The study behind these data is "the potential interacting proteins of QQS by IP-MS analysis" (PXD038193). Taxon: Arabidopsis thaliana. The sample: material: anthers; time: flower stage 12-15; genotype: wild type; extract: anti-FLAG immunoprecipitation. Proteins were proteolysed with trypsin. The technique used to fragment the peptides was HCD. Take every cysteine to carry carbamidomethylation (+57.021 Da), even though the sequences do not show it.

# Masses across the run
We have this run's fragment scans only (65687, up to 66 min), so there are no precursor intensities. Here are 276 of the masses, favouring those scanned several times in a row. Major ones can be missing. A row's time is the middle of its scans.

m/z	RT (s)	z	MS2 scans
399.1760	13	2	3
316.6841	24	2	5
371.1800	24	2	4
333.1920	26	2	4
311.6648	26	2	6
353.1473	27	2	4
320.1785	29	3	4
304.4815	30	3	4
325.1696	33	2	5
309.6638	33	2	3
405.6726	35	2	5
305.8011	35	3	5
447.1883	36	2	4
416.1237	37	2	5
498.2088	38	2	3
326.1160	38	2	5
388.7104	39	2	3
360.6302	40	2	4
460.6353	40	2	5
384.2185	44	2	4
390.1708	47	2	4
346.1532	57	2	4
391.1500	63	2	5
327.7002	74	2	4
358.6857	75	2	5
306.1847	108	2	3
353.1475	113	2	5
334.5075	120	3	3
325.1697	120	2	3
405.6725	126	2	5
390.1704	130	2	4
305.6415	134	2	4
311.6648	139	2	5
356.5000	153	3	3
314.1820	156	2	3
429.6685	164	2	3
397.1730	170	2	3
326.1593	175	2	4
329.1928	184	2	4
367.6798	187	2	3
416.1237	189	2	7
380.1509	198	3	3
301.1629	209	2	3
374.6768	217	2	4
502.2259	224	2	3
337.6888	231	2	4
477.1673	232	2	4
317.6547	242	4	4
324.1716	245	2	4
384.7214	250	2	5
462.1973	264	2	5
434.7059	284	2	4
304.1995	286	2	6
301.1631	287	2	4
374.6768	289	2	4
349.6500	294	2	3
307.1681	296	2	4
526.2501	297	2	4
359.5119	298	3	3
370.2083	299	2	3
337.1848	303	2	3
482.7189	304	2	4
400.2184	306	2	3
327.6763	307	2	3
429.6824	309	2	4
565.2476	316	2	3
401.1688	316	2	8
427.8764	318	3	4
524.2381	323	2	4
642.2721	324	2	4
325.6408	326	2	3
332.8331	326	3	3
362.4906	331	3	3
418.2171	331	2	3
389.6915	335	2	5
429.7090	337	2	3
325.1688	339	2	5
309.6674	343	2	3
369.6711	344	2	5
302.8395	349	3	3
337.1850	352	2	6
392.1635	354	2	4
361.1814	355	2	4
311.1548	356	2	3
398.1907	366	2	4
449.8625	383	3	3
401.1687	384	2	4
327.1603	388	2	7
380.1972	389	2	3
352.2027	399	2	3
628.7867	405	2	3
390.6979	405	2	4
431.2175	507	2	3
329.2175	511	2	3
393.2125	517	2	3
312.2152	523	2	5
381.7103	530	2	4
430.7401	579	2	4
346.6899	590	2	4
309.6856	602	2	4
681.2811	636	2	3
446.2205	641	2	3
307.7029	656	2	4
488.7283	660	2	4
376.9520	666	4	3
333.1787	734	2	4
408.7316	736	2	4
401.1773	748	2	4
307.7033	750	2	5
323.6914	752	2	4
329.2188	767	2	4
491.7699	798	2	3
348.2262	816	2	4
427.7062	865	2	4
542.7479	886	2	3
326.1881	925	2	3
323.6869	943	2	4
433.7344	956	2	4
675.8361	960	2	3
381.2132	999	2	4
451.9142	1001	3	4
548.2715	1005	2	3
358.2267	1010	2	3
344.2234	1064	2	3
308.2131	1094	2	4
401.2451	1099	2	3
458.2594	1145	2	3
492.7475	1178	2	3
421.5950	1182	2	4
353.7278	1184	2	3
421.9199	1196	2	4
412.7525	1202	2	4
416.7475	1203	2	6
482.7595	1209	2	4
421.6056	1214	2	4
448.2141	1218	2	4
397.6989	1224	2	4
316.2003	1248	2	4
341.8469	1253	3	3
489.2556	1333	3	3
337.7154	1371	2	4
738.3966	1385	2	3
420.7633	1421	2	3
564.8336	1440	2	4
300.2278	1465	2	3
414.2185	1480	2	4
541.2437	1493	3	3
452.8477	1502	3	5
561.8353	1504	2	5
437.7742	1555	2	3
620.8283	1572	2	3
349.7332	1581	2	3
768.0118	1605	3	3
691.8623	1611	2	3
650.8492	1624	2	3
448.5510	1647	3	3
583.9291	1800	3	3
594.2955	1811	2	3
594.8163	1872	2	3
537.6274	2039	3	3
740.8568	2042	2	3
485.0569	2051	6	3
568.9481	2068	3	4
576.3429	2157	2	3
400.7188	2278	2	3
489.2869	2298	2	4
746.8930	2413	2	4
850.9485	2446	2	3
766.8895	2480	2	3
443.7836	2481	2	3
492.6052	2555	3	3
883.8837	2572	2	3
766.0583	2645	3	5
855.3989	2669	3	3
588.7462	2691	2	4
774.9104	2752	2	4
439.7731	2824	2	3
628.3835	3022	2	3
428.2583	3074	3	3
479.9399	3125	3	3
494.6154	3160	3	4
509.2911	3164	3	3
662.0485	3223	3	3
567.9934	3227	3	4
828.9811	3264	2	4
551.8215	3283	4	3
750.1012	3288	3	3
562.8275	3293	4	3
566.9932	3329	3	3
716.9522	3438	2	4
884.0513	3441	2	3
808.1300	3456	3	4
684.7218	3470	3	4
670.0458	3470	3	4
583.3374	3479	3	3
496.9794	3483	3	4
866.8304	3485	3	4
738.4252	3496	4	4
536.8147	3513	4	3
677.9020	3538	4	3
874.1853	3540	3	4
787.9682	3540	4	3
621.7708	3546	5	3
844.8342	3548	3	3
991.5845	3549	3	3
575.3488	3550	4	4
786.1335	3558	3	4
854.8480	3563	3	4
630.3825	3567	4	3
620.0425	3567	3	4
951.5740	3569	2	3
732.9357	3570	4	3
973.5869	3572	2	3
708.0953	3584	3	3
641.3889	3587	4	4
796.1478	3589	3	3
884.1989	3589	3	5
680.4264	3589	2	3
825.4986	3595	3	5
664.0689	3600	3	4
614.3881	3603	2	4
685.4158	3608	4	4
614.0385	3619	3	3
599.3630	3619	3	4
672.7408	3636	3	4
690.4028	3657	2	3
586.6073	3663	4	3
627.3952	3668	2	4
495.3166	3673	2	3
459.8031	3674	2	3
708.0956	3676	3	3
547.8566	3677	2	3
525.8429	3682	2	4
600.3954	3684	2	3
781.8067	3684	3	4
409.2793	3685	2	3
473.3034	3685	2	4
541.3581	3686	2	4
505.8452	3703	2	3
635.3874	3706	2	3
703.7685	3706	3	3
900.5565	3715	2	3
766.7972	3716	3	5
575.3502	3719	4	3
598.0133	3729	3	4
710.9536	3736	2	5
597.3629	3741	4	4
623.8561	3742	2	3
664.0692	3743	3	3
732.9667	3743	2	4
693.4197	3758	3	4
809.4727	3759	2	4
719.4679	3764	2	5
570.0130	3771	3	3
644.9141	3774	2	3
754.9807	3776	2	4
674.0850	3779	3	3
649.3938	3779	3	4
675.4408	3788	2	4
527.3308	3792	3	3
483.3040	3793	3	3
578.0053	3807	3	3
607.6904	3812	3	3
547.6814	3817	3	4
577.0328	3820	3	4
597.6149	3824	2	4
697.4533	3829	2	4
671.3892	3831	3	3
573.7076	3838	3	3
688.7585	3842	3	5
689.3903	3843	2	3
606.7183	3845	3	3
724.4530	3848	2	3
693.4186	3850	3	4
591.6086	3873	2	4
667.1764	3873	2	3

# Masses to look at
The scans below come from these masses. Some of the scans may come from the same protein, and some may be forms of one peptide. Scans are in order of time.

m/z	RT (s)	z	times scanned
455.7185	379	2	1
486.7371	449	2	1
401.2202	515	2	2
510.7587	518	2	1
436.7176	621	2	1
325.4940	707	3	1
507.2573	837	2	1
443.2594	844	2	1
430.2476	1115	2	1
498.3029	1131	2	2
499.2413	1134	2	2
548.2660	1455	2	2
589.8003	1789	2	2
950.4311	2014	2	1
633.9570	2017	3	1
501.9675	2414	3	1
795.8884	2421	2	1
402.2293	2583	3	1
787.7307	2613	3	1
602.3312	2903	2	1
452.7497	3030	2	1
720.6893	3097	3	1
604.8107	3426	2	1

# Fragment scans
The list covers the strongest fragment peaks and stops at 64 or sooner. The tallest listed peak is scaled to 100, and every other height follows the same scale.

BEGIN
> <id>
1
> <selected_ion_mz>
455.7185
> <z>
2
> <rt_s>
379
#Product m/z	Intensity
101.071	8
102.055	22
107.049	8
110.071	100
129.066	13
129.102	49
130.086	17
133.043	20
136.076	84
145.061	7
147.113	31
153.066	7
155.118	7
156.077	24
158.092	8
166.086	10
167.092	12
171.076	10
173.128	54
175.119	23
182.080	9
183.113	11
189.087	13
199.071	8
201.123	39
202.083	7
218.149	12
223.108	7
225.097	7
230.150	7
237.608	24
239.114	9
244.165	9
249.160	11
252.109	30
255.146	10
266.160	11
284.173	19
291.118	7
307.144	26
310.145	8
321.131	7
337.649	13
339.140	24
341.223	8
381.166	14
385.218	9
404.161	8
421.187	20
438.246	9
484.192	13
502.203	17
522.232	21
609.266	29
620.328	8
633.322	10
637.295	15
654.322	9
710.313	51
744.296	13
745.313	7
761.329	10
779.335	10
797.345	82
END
Possible sequences:
1) ISTSTNCK (confident, 99%)
Source protein: Non-specific lipid-transfer protein 1 (LTP1, Q42589)
Marked peaks: 129.102 is y1-H2O, 130.086 is y1-NH3, 133.043 is imm C(cam), 147.113 is y1, 173.128 is a2, 183.113 is b2-H2O, 201.123 is b2, 307.144 is y2, 404.161 is y3-NH3, 421.187 is y3, 522.232 is y4, 609.266 is y5, 710.313 is y6, 779.335 is y7-H2O, 797.345 is y7

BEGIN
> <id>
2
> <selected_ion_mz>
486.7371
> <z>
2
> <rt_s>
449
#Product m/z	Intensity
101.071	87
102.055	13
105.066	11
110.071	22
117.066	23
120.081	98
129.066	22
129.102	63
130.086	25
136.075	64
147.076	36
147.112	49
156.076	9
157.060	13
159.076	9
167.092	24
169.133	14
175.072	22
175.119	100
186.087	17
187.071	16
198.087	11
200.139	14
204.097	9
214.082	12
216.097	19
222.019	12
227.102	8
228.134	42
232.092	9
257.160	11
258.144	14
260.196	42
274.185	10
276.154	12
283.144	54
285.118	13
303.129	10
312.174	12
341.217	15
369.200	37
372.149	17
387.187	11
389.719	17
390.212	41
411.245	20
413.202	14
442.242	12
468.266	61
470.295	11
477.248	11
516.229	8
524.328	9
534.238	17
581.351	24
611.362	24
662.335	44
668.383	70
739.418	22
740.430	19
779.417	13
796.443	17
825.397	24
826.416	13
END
Possible sequences:
1) FYKEEEK (confident, 99%)
Source protein: Phosphoglycerate kinase 1, chloroplastic (PGK1, Q9LD57) (or a close relative)
Marked peaks: 102.055 is imm E, 120.081 is imm F, 129.102 is y1-H2O, 130.086 is y1-NH3, 136.075 is imm Y, 147.112 is y1, 258.144 is y2-H2O, 276.154 is y2, 283.144 is a2, 387.187 is y3-H2O, 413.202 is y6^2+, 516.229 is y4-H2O, 534.238 is y4, 662.335 is y5, 825.397 is y6

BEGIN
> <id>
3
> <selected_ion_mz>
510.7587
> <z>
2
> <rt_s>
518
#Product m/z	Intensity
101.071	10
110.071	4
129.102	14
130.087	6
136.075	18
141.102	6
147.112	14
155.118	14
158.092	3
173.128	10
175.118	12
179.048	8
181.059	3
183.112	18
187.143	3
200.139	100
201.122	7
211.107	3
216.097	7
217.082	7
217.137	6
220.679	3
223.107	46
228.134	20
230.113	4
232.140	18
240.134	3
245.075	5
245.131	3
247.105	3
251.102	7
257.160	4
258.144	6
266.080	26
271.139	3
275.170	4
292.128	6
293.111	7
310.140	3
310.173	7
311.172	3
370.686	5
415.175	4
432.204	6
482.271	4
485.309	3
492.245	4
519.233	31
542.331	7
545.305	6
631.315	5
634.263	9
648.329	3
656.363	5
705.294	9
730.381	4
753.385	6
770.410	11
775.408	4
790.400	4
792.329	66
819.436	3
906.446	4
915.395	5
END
Possible sequences:
1) SYNNGPIQK (probable, 95%)
Source protein: Enoyl-[acyl-carrier-protein] reductase [NADH], chloroplastic (MOD1, Q9SLA8)
Marked peaks: 101.071 is imm Q, 129.102 is y1-H2O, 130.087 is y1-NH3, 136.075 is imm Y, 147.112 is y1, 223.107 is a2, 251.102 is b2, 257.160 is y2-H2O, 258.144 is y2-NH3, 275.170 is y2, 485.309 is y4, 542.331 is y5, 656.363 is y6, 753.385 is y7-NH3, 770.410 is y7

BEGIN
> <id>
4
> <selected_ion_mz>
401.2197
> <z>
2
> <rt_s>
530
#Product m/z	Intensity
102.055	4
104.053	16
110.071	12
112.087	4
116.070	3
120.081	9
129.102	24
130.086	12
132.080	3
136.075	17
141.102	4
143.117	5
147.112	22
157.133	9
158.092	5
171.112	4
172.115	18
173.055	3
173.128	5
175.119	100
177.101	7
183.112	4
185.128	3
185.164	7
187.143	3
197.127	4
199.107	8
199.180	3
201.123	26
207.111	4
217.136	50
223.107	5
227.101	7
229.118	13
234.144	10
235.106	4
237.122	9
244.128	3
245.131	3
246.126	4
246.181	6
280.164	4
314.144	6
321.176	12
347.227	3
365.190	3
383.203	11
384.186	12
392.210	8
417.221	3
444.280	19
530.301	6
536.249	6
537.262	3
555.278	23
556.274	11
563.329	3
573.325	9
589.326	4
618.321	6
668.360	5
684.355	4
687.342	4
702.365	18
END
Possible sequences:
1) VEEPTVK (confident, 99%)
Source protein: Putative elongation factor TypA-like SVR3, chloroplastic (SVR3, F4K410)
Marked peaks: 102.055 is imm E, 129.102 is y1-H2O, 130.086 is y1-NH3, 147.112 is y1, 201.123 is a2, 229.118 is b2, 246.181 is y2, 347.227 is y3, 444.280 is y4, 573.325 is y5, 684.355 is y6-H2O, 702.365 is y6

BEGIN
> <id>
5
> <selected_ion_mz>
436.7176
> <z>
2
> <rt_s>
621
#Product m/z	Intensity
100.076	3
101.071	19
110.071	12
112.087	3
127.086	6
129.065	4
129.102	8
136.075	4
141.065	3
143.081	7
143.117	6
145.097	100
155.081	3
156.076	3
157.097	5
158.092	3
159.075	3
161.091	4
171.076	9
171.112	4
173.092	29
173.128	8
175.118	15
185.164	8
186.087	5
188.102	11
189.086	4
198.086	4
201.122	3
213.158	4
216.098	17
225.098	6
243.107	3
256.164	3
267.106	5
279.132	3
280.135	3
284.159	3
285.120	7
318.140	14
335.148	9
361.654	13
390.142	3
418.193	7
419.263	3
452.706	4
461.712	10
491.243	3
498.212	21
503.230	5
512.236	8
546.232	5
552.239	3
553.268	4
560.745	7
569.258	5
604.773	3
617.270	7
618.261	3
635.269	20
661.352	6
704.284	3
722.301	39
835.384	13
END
Possible sequences:
1) VGVAGVM(+15.99)SH (probable, 85%)
2) something else (unlikely, 15%)
Source protein: Phosphoglycerate kinase 1, chloroplastic (PGK1, Q9LD57) (or a close relative)
Marked peaks: 110.071 is imm H, 129.102 is a2, 156.076 is y1, 157.097 is b2, 225.098 is y2-H2O, 243.107 is y2, 256.164 is b3, 390.142 is y3, 546.232 is y5, 553.268 is y6-CH4SO, 617.270 is y6

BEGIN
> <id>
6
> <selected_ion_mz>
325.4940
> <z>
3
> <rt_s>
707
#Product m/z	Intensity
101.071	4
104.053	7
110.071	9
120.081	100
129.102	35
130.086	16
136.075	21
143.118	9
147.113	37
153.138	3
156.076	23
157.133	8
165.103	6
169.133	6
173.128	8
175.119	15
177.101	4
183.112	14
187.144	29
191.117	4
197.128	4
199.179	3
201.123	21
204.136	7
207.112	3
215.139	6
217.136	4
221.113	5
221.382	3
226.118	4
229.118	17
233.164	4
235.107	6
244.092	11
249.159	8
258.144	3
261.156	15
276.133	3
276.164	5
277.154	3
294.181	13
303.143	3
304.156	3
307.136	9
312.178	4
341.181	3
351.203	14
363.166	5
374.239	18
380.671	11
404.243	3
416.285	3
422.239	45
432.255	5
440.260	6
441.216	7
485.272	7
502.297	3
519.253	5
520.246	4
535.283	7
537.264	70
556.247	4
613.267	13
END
Possible sequences:
1) TLFGDHER (confident, 99%)
Source protein: Acetyl-coenzyme A synthetase, chloroplastic/glyoxysomal (ACS, B9DGD6)
Marked peaks: 110.071 is imm H, 120.081 is imm F, 175.119 is y1, 187.144 is a2, 197.128 is b2-H2O, 215.139 is b2, 221.113 is y3^2+, 304.156 is y2, 307.136 is y5^2+, 380.671 is y6^2+, 441.216 is y3, 556.247 is y4, 613.267 is y5

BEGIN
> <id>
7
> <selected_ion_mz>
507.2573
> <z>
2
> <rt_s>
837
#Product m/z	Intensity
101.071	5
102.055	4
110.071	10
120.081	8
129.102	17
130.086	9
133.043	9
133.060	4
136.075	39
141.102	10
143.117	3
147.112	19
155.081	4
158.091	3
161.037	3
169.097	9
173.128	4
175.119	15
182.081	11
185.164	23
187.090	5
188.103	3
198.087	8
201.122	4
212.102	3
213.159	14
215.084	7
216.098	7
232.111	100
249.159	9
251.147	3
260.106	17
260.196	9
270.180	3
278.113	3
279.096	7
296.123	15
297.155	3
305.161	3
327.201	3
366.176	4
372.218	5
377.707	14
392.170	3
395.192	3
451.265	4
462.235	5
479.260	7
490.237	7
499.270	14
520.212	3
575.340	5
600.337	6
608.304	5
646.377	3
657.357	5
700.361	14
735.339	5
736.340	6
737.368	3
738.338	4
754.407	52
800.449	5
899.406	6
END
Possible sequences:
1) CVPGPNIEK (probable, 95%)
Source protein: Putative elongation factor TypA-like SVR3, chloroplastic (SVR3, F4K410)
Marked peaks: 102.055 is imm E, 129.102 is y1-H2O, 130.086 is y1-NH3, 133.043 is a1, 147.112 is y1, 232.111 is a2, 260.106 is b2, 366.176 is int. PGPN, 377.707 is y7^2+, 479.260 is int. PGPNI, 600.337 is y5, 608.304 is int. PGPNIE, 657.357 is y6, 754.407 is y7

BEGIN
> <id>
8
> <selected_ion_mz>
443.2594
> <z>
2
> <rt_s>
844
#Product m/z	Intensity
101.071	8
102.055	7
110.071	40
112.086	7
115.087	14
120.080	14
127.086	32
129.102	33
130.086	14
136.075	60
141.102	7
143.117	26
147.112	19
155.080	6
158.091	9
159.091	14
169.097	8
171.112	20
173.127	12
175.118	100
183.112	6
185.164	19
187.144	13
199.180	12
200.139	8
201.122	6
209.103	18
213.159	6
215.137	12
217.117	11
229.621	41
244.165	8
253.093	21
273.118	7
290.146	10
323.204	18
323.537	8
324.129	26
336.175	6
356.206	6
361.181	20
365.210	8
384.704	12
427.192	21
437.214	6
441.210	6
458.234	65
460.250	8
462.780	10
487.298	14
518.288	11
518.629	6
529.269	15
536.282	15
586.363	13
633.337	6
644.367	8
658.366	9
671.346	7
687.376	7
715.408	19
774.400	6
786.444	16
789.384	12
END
Possible sequences:
1) VAEVAQIR (confident, 99%)
Source protein: Nuclear pore complex protein GP210 (GB210, F4KHD8)
Marked peaks: 101.071 is imm Q, 102.055 is imm E, 112.086 is imm R-NH3, 143.117 is a2, 158.091 is y1-NH3, 171.112 is b2, 175.118 is y1, 487.298 is y4, 586.363 is y5, 715.408 is y6, 786.444 is y7
Apparently also in the isolation window: VIAHDPYAPADR (3+, m/z 442.23): 213.159 is b2, 290.146 is y2, 361.181 is y3, 458.234 is y4, 529.269 is y5, 536.282 is b5, 633.337 is b6, 789.384 is y7

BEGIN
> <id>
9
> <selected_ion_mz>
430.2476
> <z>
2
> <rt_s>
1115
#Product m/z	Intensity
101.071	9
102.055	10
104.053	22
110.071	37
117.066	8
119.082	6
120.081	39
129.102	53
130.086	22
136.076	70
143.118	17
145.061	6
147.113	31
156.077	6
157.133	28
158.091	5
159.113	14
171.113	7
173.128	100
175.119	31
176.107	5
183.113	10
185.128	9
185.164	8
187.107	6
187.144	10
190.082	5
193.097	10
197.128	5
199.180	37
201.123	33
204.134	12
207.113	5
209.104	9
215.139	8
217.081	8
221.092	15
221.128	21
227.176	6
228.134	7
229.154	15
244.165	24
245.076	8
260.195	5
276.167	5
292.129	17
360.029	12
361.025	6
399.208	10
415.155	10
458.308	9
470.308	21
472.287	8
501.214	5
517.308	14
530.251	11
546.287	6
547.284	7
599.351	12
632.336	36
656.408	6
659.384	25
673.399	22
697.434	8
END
Possible sequences:
1) TVINLDGK (possible, 45%)
2) GLGISIDGK (unlikely, 15%)
3) something else (possible, 40%)
Source protein: Pseudouridine synthase I TruA alpha/beta domain-containing protein (At1g20370, A0A654EMB0), if the peptide is right
Marked peaks for the first candidate: 129.102 is y1-H2O, 130.086 is y1-NH3, 147.113 is y1, 173.128 is a2, 183.113 is b2-H2O, 187.107 is y2-NH3, 201.123 is b2, 204.134 is y2, 546.287 is y5

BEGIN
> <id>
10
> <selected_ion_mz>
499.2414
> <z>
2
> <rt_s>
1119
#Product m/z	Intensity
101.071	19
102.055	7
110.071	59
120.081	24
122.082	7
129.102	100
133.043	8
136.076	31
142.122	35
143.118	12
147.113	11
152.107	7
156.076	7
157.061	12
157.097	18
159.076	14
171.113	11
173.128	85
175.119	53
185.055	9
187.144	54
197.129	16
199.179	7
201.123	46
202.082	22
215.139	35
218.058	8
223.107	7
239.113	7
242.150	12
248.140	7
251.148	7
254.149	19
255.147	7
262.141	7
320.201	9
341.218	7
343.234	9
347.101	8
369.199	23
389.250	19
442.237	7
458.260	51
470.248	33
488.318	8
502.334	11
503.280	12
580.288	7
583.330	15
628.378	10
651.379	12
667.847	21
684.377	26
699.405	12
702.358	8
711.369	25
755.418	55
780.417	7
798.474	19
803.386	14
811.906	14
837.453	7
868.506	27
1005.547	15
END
Possible sequences:
1) CGEYVTLR (probable, 90%)
Source protein: Cleavage and polyadenylation specificity factor subunit 2 (CPSF100, Q9LKF9)
Marked peaks: 102.055 is imm E, 133.043 is a1, 136.076 is imm Y, 175.119 is y1, 218.058 is b2, 347.101 is b3, 389.250 is y3, 488.318 is y4, 651.379 is y5, 780.417 is y6, 837.453 is y7
Apparently also in the isolation window: ITGVSNSGGSQHLATLTGHR (4+, m/z 499.01): 215.139 is b2, 369.199 is y3, 458.260 is b5, 470.248 is y4, 583.330 is y5, 684.377 is y6, 755.418 is y7

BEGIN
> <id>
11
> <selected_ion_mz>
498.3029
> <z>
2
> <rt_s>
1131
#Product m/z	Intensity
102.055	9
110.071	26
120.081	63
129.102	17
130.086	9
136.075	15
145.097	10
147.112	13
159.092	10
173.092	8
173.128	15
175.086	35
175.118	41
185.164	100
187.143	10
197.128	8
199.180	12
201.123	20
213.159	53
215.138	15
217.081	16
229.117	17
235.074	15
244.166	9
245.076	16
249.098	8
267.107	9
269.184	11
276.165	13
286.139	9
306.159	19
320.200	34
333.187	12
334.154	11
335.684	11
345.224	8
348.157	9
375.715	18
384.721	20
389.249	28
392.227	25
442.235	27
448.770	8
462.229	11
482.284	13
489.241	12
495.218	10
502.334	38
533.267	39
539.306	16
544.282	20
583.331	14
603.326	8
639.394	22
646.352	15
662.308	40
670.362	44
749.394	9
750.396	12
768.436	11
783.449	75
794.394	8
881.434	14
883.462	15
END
Possible sequences:
1) VILSTHLGR (confident, 99%)
Source protein: Phosphoglycerate kinase 1, chloroplastic (PGK1, Q9LD57) (or a close relative)
Marked peaks: 110.071 is imm H, 175.118 is y1, 185.164 is a2, 213.159 is b2, 335.684 is y6^2+, 345.224 is y3, 392.227 is y7^2+, 448.770 is y8^2+, 482.284 is y4, 583.331 is y5, 670.362 is y6, 783.449 is y7

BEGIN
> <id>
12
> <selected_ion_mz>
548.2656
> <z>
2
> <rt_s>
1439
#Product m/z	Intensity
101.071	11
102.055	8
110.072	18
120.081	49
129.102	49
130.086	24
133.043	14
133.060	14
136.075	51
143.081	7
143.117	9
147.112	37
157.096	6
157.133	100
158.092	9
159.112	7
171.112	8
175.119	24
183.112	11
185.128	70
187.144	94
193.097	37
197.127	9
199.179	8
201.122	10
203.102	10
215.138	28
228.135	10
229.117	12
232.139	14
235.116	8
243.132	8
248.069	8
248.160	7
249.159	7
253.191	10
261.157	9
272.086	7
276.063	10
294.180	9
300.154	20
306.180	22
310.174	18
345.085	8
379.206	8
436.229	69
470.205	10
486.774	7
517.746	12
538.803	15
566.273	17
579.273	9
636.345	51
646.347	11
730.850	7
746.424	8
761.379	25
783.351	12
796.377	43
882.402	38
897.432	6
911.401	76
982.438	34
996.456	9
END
Possible sequences:
1) LADCSIGFGR (confident, 99%)
Source protein: Probable pectate lyase 8 (At3g07010, Q9M8Z8)
Marked peaks: 120.081 is imm F, 133.043 is imm C(cam), 143.117 is int. IG-CO, 157.133 is a2, 158.092 is y1-NH3, 171.112 is int. IG, 175.119 is y1, 183.112 is int. SI-H2O, 185.128 is b2, 201.122 is int. SI, 232.139 is y2, 248.069 is int. CS, 276.063 is int. DC, 300.154 is b3, 379.206 is y3, 436.229 is y4, 636.345 is y6, 796.377 is y7, 911.401 is y8, 982.438 is y9

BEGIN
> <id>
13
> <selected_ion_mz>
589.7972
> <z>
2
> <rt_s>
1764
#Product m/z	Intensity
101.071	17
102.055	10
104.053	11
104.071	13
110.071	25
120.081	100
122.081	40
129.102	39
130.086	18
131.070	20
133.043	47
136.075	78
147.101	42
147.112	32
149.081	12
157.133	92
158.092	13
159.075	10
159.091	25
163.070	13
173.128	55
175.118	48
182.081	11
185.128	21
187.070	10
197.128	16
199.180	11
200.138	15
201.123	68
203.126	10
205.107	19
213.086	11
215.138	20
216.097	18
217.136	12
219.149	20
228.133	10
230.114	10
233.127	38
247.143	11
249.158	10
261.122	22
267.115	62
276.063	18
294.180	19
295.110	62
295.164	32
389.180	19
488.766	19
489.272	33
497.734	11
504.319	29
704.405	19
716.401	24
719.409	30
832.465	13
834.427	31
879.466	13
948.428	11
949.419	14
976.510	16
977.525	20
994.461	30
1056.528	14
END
Possible sequences:
1) AICDGASPLFK (confident, 99%)
Source protein: NADPH-dependent thioredoxin reductase 3 (NTRC, O22229)
Marked peaks: 120.081 is imm F, 129.102 is y1-H2O, 130.086 is y1-NH3, 133.043 is imm C(cam), 147.112 is y1, 157.133 is a2, 185.128 is b2, 216.097 is int. GAS, 294.180 is y2, 497.734 is y9^2+, 504.319 is y4, 719.409 is y7, 834.427 is y8, 994.461 is y9

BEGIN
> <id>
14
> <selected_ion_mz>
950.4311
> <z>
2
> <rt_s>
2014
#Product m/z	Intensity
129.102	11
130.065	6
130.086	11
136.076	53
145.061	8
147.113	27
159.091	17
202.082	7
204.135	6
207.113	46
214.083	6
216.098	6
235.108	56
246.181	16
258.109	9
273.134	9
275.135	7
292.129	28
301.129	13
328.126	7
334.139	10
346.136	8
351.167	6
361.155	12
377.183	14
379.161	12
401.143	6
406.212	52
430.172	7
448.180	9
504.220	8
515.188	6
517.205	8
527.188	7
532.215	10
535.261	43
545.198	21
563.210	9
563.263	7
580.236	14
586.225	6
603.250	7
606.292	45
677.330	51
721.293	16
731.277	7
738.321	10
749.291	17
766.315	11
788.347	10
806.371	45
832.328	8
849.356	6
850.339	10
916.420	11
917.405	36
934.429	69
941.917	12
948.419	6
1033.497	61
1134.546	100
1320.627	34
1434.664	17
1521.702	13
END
Possible sequences:
1) YAGSSNWTVQEAAECVK (confident, 99%)
Source protein: Enoyl-[acyl-carrier-protein] reductase [NADH], chloroplastic (MOD1, Q9SLA8)
Marked peaks: 129.102 is y1-H2O, 130.086 is y1-NH3, 136.076 is imm Y, 145.061 is int. GS, 147.113 is y1, 159.091 is imm W, 202.082 is int. SN, 207.113 is a2, 216.098 is int. AGS, 235.108 is b2, 246.181 is y2, 258.109 is int. QE, 273.134 is int. NW-CO, 292.129 is b3, 301.129 is int. NW, 346.136 is int. GSSN, 351.167 is a4, 379.161 is b4, 406.212 is y3, 448.180 is b5-H2O, 563.210 is b6-NH3, 580.236 is b6, 606.292 is y5, 677.330 is y6, 738.321 is a7, 749.291 is b7-NH3, 766.315 is b7, 806.371 is y7, 849.356 is b8-H2O, 850.339 is b8-NH3, 916.420 is y8-H2O, 917.405 is y8-NH3, 934.429 is y8, 941.917 is parent-NH3^2+, 948.419 is b9-H2O, 1033.497 is y9, 1134.546 is y10, 1320.627 is y11, 1434.664 is y12, 1521.702 is y13

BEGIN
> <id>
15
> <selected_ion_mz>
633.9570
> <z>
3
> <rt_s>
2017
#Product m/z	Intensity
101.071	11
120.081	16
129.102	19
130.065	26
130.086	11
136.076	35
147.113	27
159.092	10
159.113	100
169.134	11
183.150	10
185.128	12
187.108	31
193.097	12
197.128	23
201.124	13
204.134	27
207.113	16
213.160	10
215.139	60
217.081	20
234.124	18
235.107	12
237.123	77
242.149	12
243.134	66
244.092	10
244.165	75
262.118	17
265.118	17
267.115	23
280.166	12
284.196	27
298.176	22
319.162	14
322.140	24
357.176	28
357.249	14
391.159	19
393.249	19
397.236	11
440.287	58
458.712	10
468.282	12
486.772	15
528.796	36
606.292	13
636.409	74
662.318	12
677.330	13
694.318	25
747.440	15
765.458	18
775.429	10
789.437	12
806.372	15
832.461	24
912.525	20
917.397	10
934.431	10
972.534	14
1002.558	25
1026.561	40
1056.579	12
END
The same neutral mass as scan 14, in a different charge state and at about the same time. The peaks in common include that scan's b2, y1, y5, y6, y7 and y8.
Possible sequences:
1) YAGSSNWTVQEAAECVK (probable, 90%)
Source protein: Enoyl-[acyl-carrier-protein] reductase [NADH], chloroplastic (MOD1, Q9SLA8)
Marked peaks: 101.071 is imm Q, 129.102 is y1-H2O, 130.086 is y1-NH3, 136.076 is imm Y, 147.113 is y1, 159.092 is imm W, 207.113 is a2, 235.107 is b2, 458.712 is y8-H2O^2+, 606.292 is y5, 677.330 is y6, 806.372 is y7, 917.397 is y8-NH3, 934.431 is y8

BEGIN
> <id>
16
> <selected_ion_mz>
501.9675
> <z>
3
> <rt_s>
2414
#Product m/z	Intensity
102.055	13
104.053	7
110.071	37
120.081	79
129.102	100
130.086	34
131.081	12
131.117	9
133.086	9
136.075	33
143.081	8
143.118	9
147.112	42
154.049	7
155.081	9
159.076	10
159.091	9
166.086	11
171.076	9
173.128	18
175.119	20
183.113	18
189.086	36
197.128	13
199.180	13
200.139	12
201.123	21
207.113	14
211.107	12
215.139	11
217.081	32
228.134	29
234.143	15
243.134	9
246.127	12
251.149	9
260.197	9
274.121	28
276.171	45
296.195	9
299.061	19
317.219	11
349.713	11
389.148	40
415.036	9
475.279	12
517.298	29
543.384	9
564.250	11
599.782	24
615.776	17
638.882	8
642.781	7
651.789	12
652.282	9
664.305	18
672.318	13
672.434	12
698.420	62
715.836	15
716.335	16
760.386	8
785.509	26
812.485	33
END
Possible sequences:
1) LNLTIHPVVPSVSK (probable, 90%)
Source protein: T30E16.16 (Q9LQ56)
Marked peaks: 110.071 is imm H, 129.102 is y1-H2O, 130.086 is y1-NH3, 147.112 is y1, 200.139 is a2, 211.107 is b2-NH3, 228.134 is b2, 234.143 is y2, 296.195 is int. PVV, 475.279 is y9^2+, 517.298 is y5, 638.882 is y12^2+, 812.485 is y8

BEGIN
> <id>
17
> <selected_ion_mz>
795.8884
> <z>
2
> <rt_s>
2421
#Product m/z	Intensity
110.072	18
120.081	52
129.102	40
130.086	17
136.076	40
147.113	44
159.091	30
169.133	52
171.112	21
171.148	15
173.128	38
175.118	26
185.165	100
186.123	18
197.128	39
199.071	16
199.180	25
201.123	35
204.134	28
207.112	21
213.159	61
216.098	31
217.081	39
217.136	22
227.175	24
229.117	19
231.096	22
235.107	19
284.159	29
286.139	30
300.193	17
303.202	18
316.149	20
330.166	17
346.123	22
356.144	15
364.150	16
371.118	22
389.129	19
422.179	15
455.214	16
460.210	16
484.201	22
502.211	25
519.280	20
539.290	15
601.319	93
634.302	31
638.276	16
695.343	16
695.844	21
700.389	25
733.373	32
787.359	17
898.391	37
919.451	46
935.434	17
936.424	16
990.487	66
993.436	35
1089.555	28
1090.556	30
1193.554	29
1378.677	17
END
Possible sequences:
1) LGDSEVAWVDSEVGK (confident, 99%)
Source protein: Cleavage and polyadenylation specificity factor subunit 2 (CPSF100, Q9LKF9)
Marked peaks: 129.102 is y1-H2O, 130.086 is y1-NH3, 147.113 is y1, 159.091 is imm W, 171.112 is b2, 186.123 is y2-H2O, 204.134 is y2, 286.139 is b3, 303.202 is y3, 316.149 is int. SEV, 389.129 is int. GDSE, 484.201 is b5-H2O, 502.211 is b5, 519.280 is y5, 634.302 is y6, 733.373 is y7, 919.451 is y8, 990.487 is y9, 1089.555 is y10, 1090.556 is y10 13C

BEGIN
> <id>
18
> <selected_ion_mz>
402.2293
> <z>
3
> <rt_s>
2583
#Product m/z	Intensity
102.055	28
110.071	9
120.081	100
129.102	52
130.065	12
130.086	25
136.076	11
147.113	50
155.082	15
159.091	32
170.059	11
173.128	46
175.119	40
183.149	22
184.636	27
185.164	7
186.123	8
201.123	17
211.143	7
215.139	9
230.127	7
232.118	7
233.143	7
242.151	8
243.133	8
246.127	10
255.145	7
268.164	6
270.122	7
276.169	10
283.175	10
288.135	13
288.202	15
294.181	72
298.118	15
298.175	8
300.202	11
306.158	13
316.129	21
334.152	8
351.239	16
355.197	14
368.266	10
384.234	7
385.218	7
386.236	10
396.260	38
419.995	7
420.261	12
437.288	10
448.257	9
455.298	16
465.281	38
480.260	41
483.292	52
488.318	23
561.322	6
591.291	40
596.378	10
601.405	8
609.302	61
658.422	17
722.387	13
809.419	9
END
Possible sequences:
1) KGPISIEWFK (confident, 99%)
Source protein: Acetyl-coenzyme A synthetase, chloroplastic/glyoxysomal (ACS, B9DGD6)
Marked peaks: 102.055 is imm E, 120.081 is imm F, 129.102 is y1-H2O, 130.086 is y1-NH3, 147.113 is y1, 155.082 is int. GP, 159.091 is imm W, 173.128 is int. IS-CO, 183.149 is int. PI-CO, 186.123 is b2, 201.123 is int. IS, 211.143 is int. PI, 215.139 is int. IE-CO, 232.118 is y3-NH3^2+, 233.143 is b5-H2O^2+, 242.151 is b5^2+, 243.133 is int. IE, 268.164 is int. GPI, 276.169 is y2-H2O, 283.175 is b3, 288.135 is int. EW-CO, 294.181 is y2, 298.118 is int. EW-H2O, 298.175 is int. PIS, 306.158 is int. WF-CO, 316.129 is int. EW, 334.152 is int. WF, 355.197 is int. GPIS, 368.266 is a4, 396.260 is b4, 455.298 is a5, 465.281 is b5-H2O, 480.260 is y3, 483.292 is b5, 591.291 is y4-H2O, 596.378 is b6, 609.302 is y4, 722.387 is y5, 809.419 is y6

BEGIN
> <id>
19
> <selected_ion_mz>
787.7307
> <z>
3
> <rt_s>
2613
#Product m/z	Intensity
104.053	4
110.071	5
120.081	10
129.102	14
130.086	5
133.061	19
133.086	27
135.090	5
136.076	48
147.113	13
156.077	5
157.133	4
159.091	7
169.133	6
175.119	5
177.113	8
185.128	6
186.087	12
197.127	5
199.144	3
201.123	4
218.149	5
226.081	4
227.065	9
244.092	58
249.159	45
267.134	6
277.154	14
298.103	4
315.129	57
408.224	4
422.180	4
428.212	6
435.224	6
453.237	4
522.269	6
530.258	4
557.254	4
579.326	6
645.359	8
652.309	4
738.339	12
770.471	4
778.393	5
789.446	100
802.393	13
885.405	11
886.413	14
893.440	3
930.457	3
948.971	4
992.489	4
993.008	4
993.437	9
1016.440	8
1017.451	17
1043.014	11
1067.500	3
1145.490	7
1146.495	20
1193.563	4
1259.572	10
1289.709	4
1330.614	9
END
Possible sequences:
1) YLTSNNLLVEFHQPQTEEAK (probable, 90%)
Source protein: NADPH-dependent thioredoxin reductase 3 (NTRC, O22229)
Marked peaks: 110.071 is imm H, 120.081 is imm F, 129.102 is y1-H2O, 130.086 is y1-NH3, 136.076 is imm Y, 147.113 is y1, 201.123 is y2-NH3, 218.149 is y2, 249.159 is a2, 277.154 is b2, 778.393 is y13^2+, 802.393 is y7, 930.457 is y8, 948.971 is y16^2+, 992.489 is y17^2+, 1043.014 is y18^2+, 1067.500 is y9
Apparently also in the isolation window: DQALEMFSENNFK (2+, m/z 786.85): 244.092 is b2, 315.129 is b3, 408.224 is y3, 428.212 is b4, 522.269 is y4, 557.254 is b5, 738.339 is y6, 885.405 is y7, 1145.490 is y9

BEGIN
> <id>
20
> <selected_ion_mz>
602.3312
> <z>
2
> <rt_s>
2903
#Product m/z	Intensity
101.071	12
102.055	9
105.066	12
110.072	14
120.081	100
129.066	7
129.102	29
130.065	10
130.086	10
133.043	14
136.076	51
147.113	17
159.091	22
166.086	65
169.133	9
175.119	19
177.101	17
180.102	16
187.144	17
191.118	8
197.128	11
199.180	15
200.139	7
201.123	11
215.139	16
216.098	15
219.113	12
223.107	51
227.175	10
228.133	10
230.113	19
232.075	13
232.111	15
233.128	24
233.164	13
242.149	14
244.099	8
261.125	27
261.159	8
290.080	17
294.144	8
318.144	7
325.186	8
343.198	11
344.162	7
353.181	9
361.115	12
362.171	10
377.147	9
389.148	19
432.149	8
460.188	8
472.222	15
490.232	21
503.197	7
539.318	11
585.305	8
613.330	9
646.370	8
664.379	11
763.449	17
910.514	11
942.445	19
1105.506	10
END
Possible sequences:
1) IGAVHSVVFAGF (confident, 99%)
Source protein: Acetyl-coenzyme A synthetase, chloroplastic/glyoxysomal (ACS, B9DGD6)
Marked peaks: 110.072 is imm H, 120.081 is imm F, 166.086 is y1, 223.107 is y2, 228.133 is int. GAV, 242.149 is b3, 294.144 is y3, 646.370 is b7-H2O, 664.379 is b7, 763.449 is b8, 910.514 is b9

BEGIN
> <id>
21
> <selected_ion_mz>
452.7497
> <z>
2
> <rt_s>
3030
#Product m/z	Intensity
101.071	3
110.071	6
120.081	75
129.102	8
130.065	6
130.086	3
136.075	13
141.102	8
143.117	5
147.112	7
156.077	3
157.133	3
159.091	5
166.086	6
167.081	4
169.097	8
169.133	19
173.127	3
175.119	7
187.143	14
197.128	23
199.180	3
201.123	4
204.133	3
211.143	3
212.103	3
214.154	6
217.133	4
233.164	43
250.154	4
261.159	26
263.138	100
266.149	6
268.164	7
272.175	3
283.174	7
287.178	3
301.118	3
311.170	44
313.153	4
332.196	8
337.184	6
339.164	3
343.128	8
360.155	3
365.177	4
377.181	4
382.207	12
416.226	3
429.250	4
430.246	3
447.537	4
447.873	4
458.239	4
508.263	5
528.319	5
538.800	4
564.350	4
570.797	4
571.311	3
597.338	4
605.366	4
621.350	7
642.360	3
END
Possible sequences:
1) FLAPVNPF (confident, 99%)
Source protein: Probable pectate lyase 8 (At3g07010, Q9M8Z8)
Marked peaks: 120.081 is imm F, 141.102 is int. AP-CO, 166.086 is y1, 169.097 is int. AP, 169.133 is int. PV-CO, 197.128 is int. PV, 212.103 is int. NP, 233.164 is a2, 261.159 is b2, 263.138 is y2, 268.164 is int. APV, 311.170 is int. PVN, 332.196 is b3, 360.155 is y3-NH3, 377.181 is y3, 382.207 is int. APVN, 429.250 is b4, 458.239 is y4-H2O, 528.319 is b5, 642.360 is b6

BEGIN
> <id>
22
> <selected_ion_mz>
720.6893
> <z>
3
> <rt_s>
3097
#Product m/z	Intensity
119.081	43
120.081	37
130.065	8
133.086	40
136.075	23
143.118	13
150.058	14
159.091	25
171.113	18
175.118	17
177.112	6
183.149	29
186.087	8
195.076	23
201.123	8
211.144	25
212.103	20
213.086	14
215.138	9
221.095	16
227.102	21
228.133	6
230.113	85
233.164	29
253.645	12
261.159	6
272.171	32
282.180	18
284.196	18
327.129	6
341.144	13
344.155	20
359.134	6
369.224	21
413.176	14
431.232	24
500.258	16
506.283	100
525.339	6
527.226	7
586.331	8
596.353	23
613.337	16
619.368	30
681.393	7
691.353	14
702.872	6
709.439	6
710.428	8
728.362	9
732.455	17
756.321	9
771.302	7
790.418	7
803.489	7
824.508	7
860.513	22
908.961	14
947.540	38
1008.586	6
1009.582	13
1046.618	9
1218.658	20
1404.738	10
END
Possible sequences: no reliable match

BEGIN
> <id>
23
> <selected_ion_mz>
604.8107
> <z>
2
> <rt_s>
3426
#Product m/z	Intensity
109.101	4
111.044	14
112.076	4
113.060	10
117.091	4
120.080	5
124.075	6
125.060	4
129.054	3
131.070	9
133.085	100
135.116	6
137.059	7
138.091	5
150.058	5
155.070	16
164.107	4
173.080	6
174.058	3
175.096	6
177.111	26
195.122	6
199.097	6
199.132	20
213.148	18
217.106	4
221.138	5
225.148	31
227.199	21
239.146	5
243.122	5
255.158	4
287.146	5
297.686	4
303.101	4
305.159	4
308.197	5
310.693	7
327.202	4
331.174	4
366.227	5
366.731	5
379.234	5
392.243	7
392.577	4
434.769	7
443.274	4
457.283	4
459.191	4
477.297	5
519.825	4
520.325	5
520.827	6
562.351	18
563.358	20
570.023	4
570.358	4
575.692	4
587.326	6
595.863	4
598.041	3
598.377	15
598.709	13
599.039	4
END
Possible sequences: no reliable match

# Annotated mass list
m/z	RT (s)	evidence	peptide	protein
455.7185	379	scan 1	ISTSTNCK	LTP1
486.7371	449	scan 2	FYKEEEK	PGK1 (or a close relative)
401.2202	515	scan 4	VEEPTVK	SVR3
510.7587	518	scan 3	SYNNGPIQK	MOD1
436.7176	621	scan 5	VGVAGVM(+15.99)SH	PGK1 (or a close relative)
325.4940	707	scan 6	TLFGDHER	ACS
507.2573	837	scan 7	CVPGPNIEK	SVR3
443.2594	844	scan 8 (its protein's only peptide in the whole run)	VAEVAQIR	GB210 (rests on one peptide)
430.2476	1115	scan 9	TVINLDGK (only a guess)	Pseudouridine synthase I TruA alpha/beta domain-containing protein (A0A654EMB0), if the peptide is right
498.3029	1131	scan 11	VILSTHLGR	PGK1 (or a close relative)
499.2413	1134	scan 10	CGEYVTLR	CPSF100
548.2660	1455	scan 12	LADCSIGFGR	At3g07010
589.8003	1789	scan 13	AICDGASPLFK	NTRC
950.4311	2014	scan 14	YAGSSNWTVQEAAECVK	MOD1
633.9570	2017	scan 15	YAGSSNWTVQEAAECVK	MOD1
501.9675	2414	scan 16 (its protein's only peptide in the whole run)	LNLTIHPVVPSVSK	T30E16.16 (Q9LQ56) (rests on one peptide)
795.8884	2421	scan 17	LGDSEVAWVDSEVGK	CPSF100
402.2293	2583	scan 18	KGPISIEWFK	ACS
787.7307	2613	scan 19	YLTSNNLLVEFHQPQTEEAK	NTRC
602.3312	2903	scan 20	IGAVHSVVFAGF	ACS
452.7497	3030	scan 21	FLAPVNPF	At3g07010
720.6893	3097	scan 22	unknown	-
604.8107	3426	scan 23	unknown	-

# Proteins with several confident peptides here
- Scans 2, 5 and 11: 3 peptides of Phosphoglycerate kinase 1, chloroplastic (PGK1, Q9LD57). These scans cover residues 134-142, 198-204 and 442-450 of its 481 residues. Each could also come from a close relative.
- Scans 3, 14 and 15: 2 peptides of Enoyl-[acyl-carrier-protein] reductase [NADH], chloroplastic (MOD1, Q9SLA8). These scans cover residues 184-200 and 330-338 of its 390 residues.
- Scans 4 and 7: 2 peptides of Putative elongation factor TypA-like SVR3, chloroplastic (SVR3, F4K410). These scans cover residues 270-278 and 379-385 of its 675 residues.
- Scans 6, 18 and 20: 3 peptides of Acetyl-coenzyme A synthetase, chloroplastic/glyoxysomal (ACS, B9DGD6). These scans cover residues 151-160, 245-256 and 572-579 of its 743 residues.
- Scans 10 and 17: 2 peptides of Cleavage and polyadenylation specificity factor subunit 2 (CPSF100, Q9LKF9). These scans cover residues 625-639 and 691-698 of its 739 residues.
- Scans 12 and 21: 2 peptides of Probable pectate lyase 8 (At3g07010, Q9M8Z8). These scans cover residues 87-96 and 333-340 of its 416 residues.
- Scans 13 and 19: 2 peptides of NADPH-dependent thioredoxin reductase 3 (NTRC, O22229). These scans cover residues 218-228 and 390-409 of its 529 residues.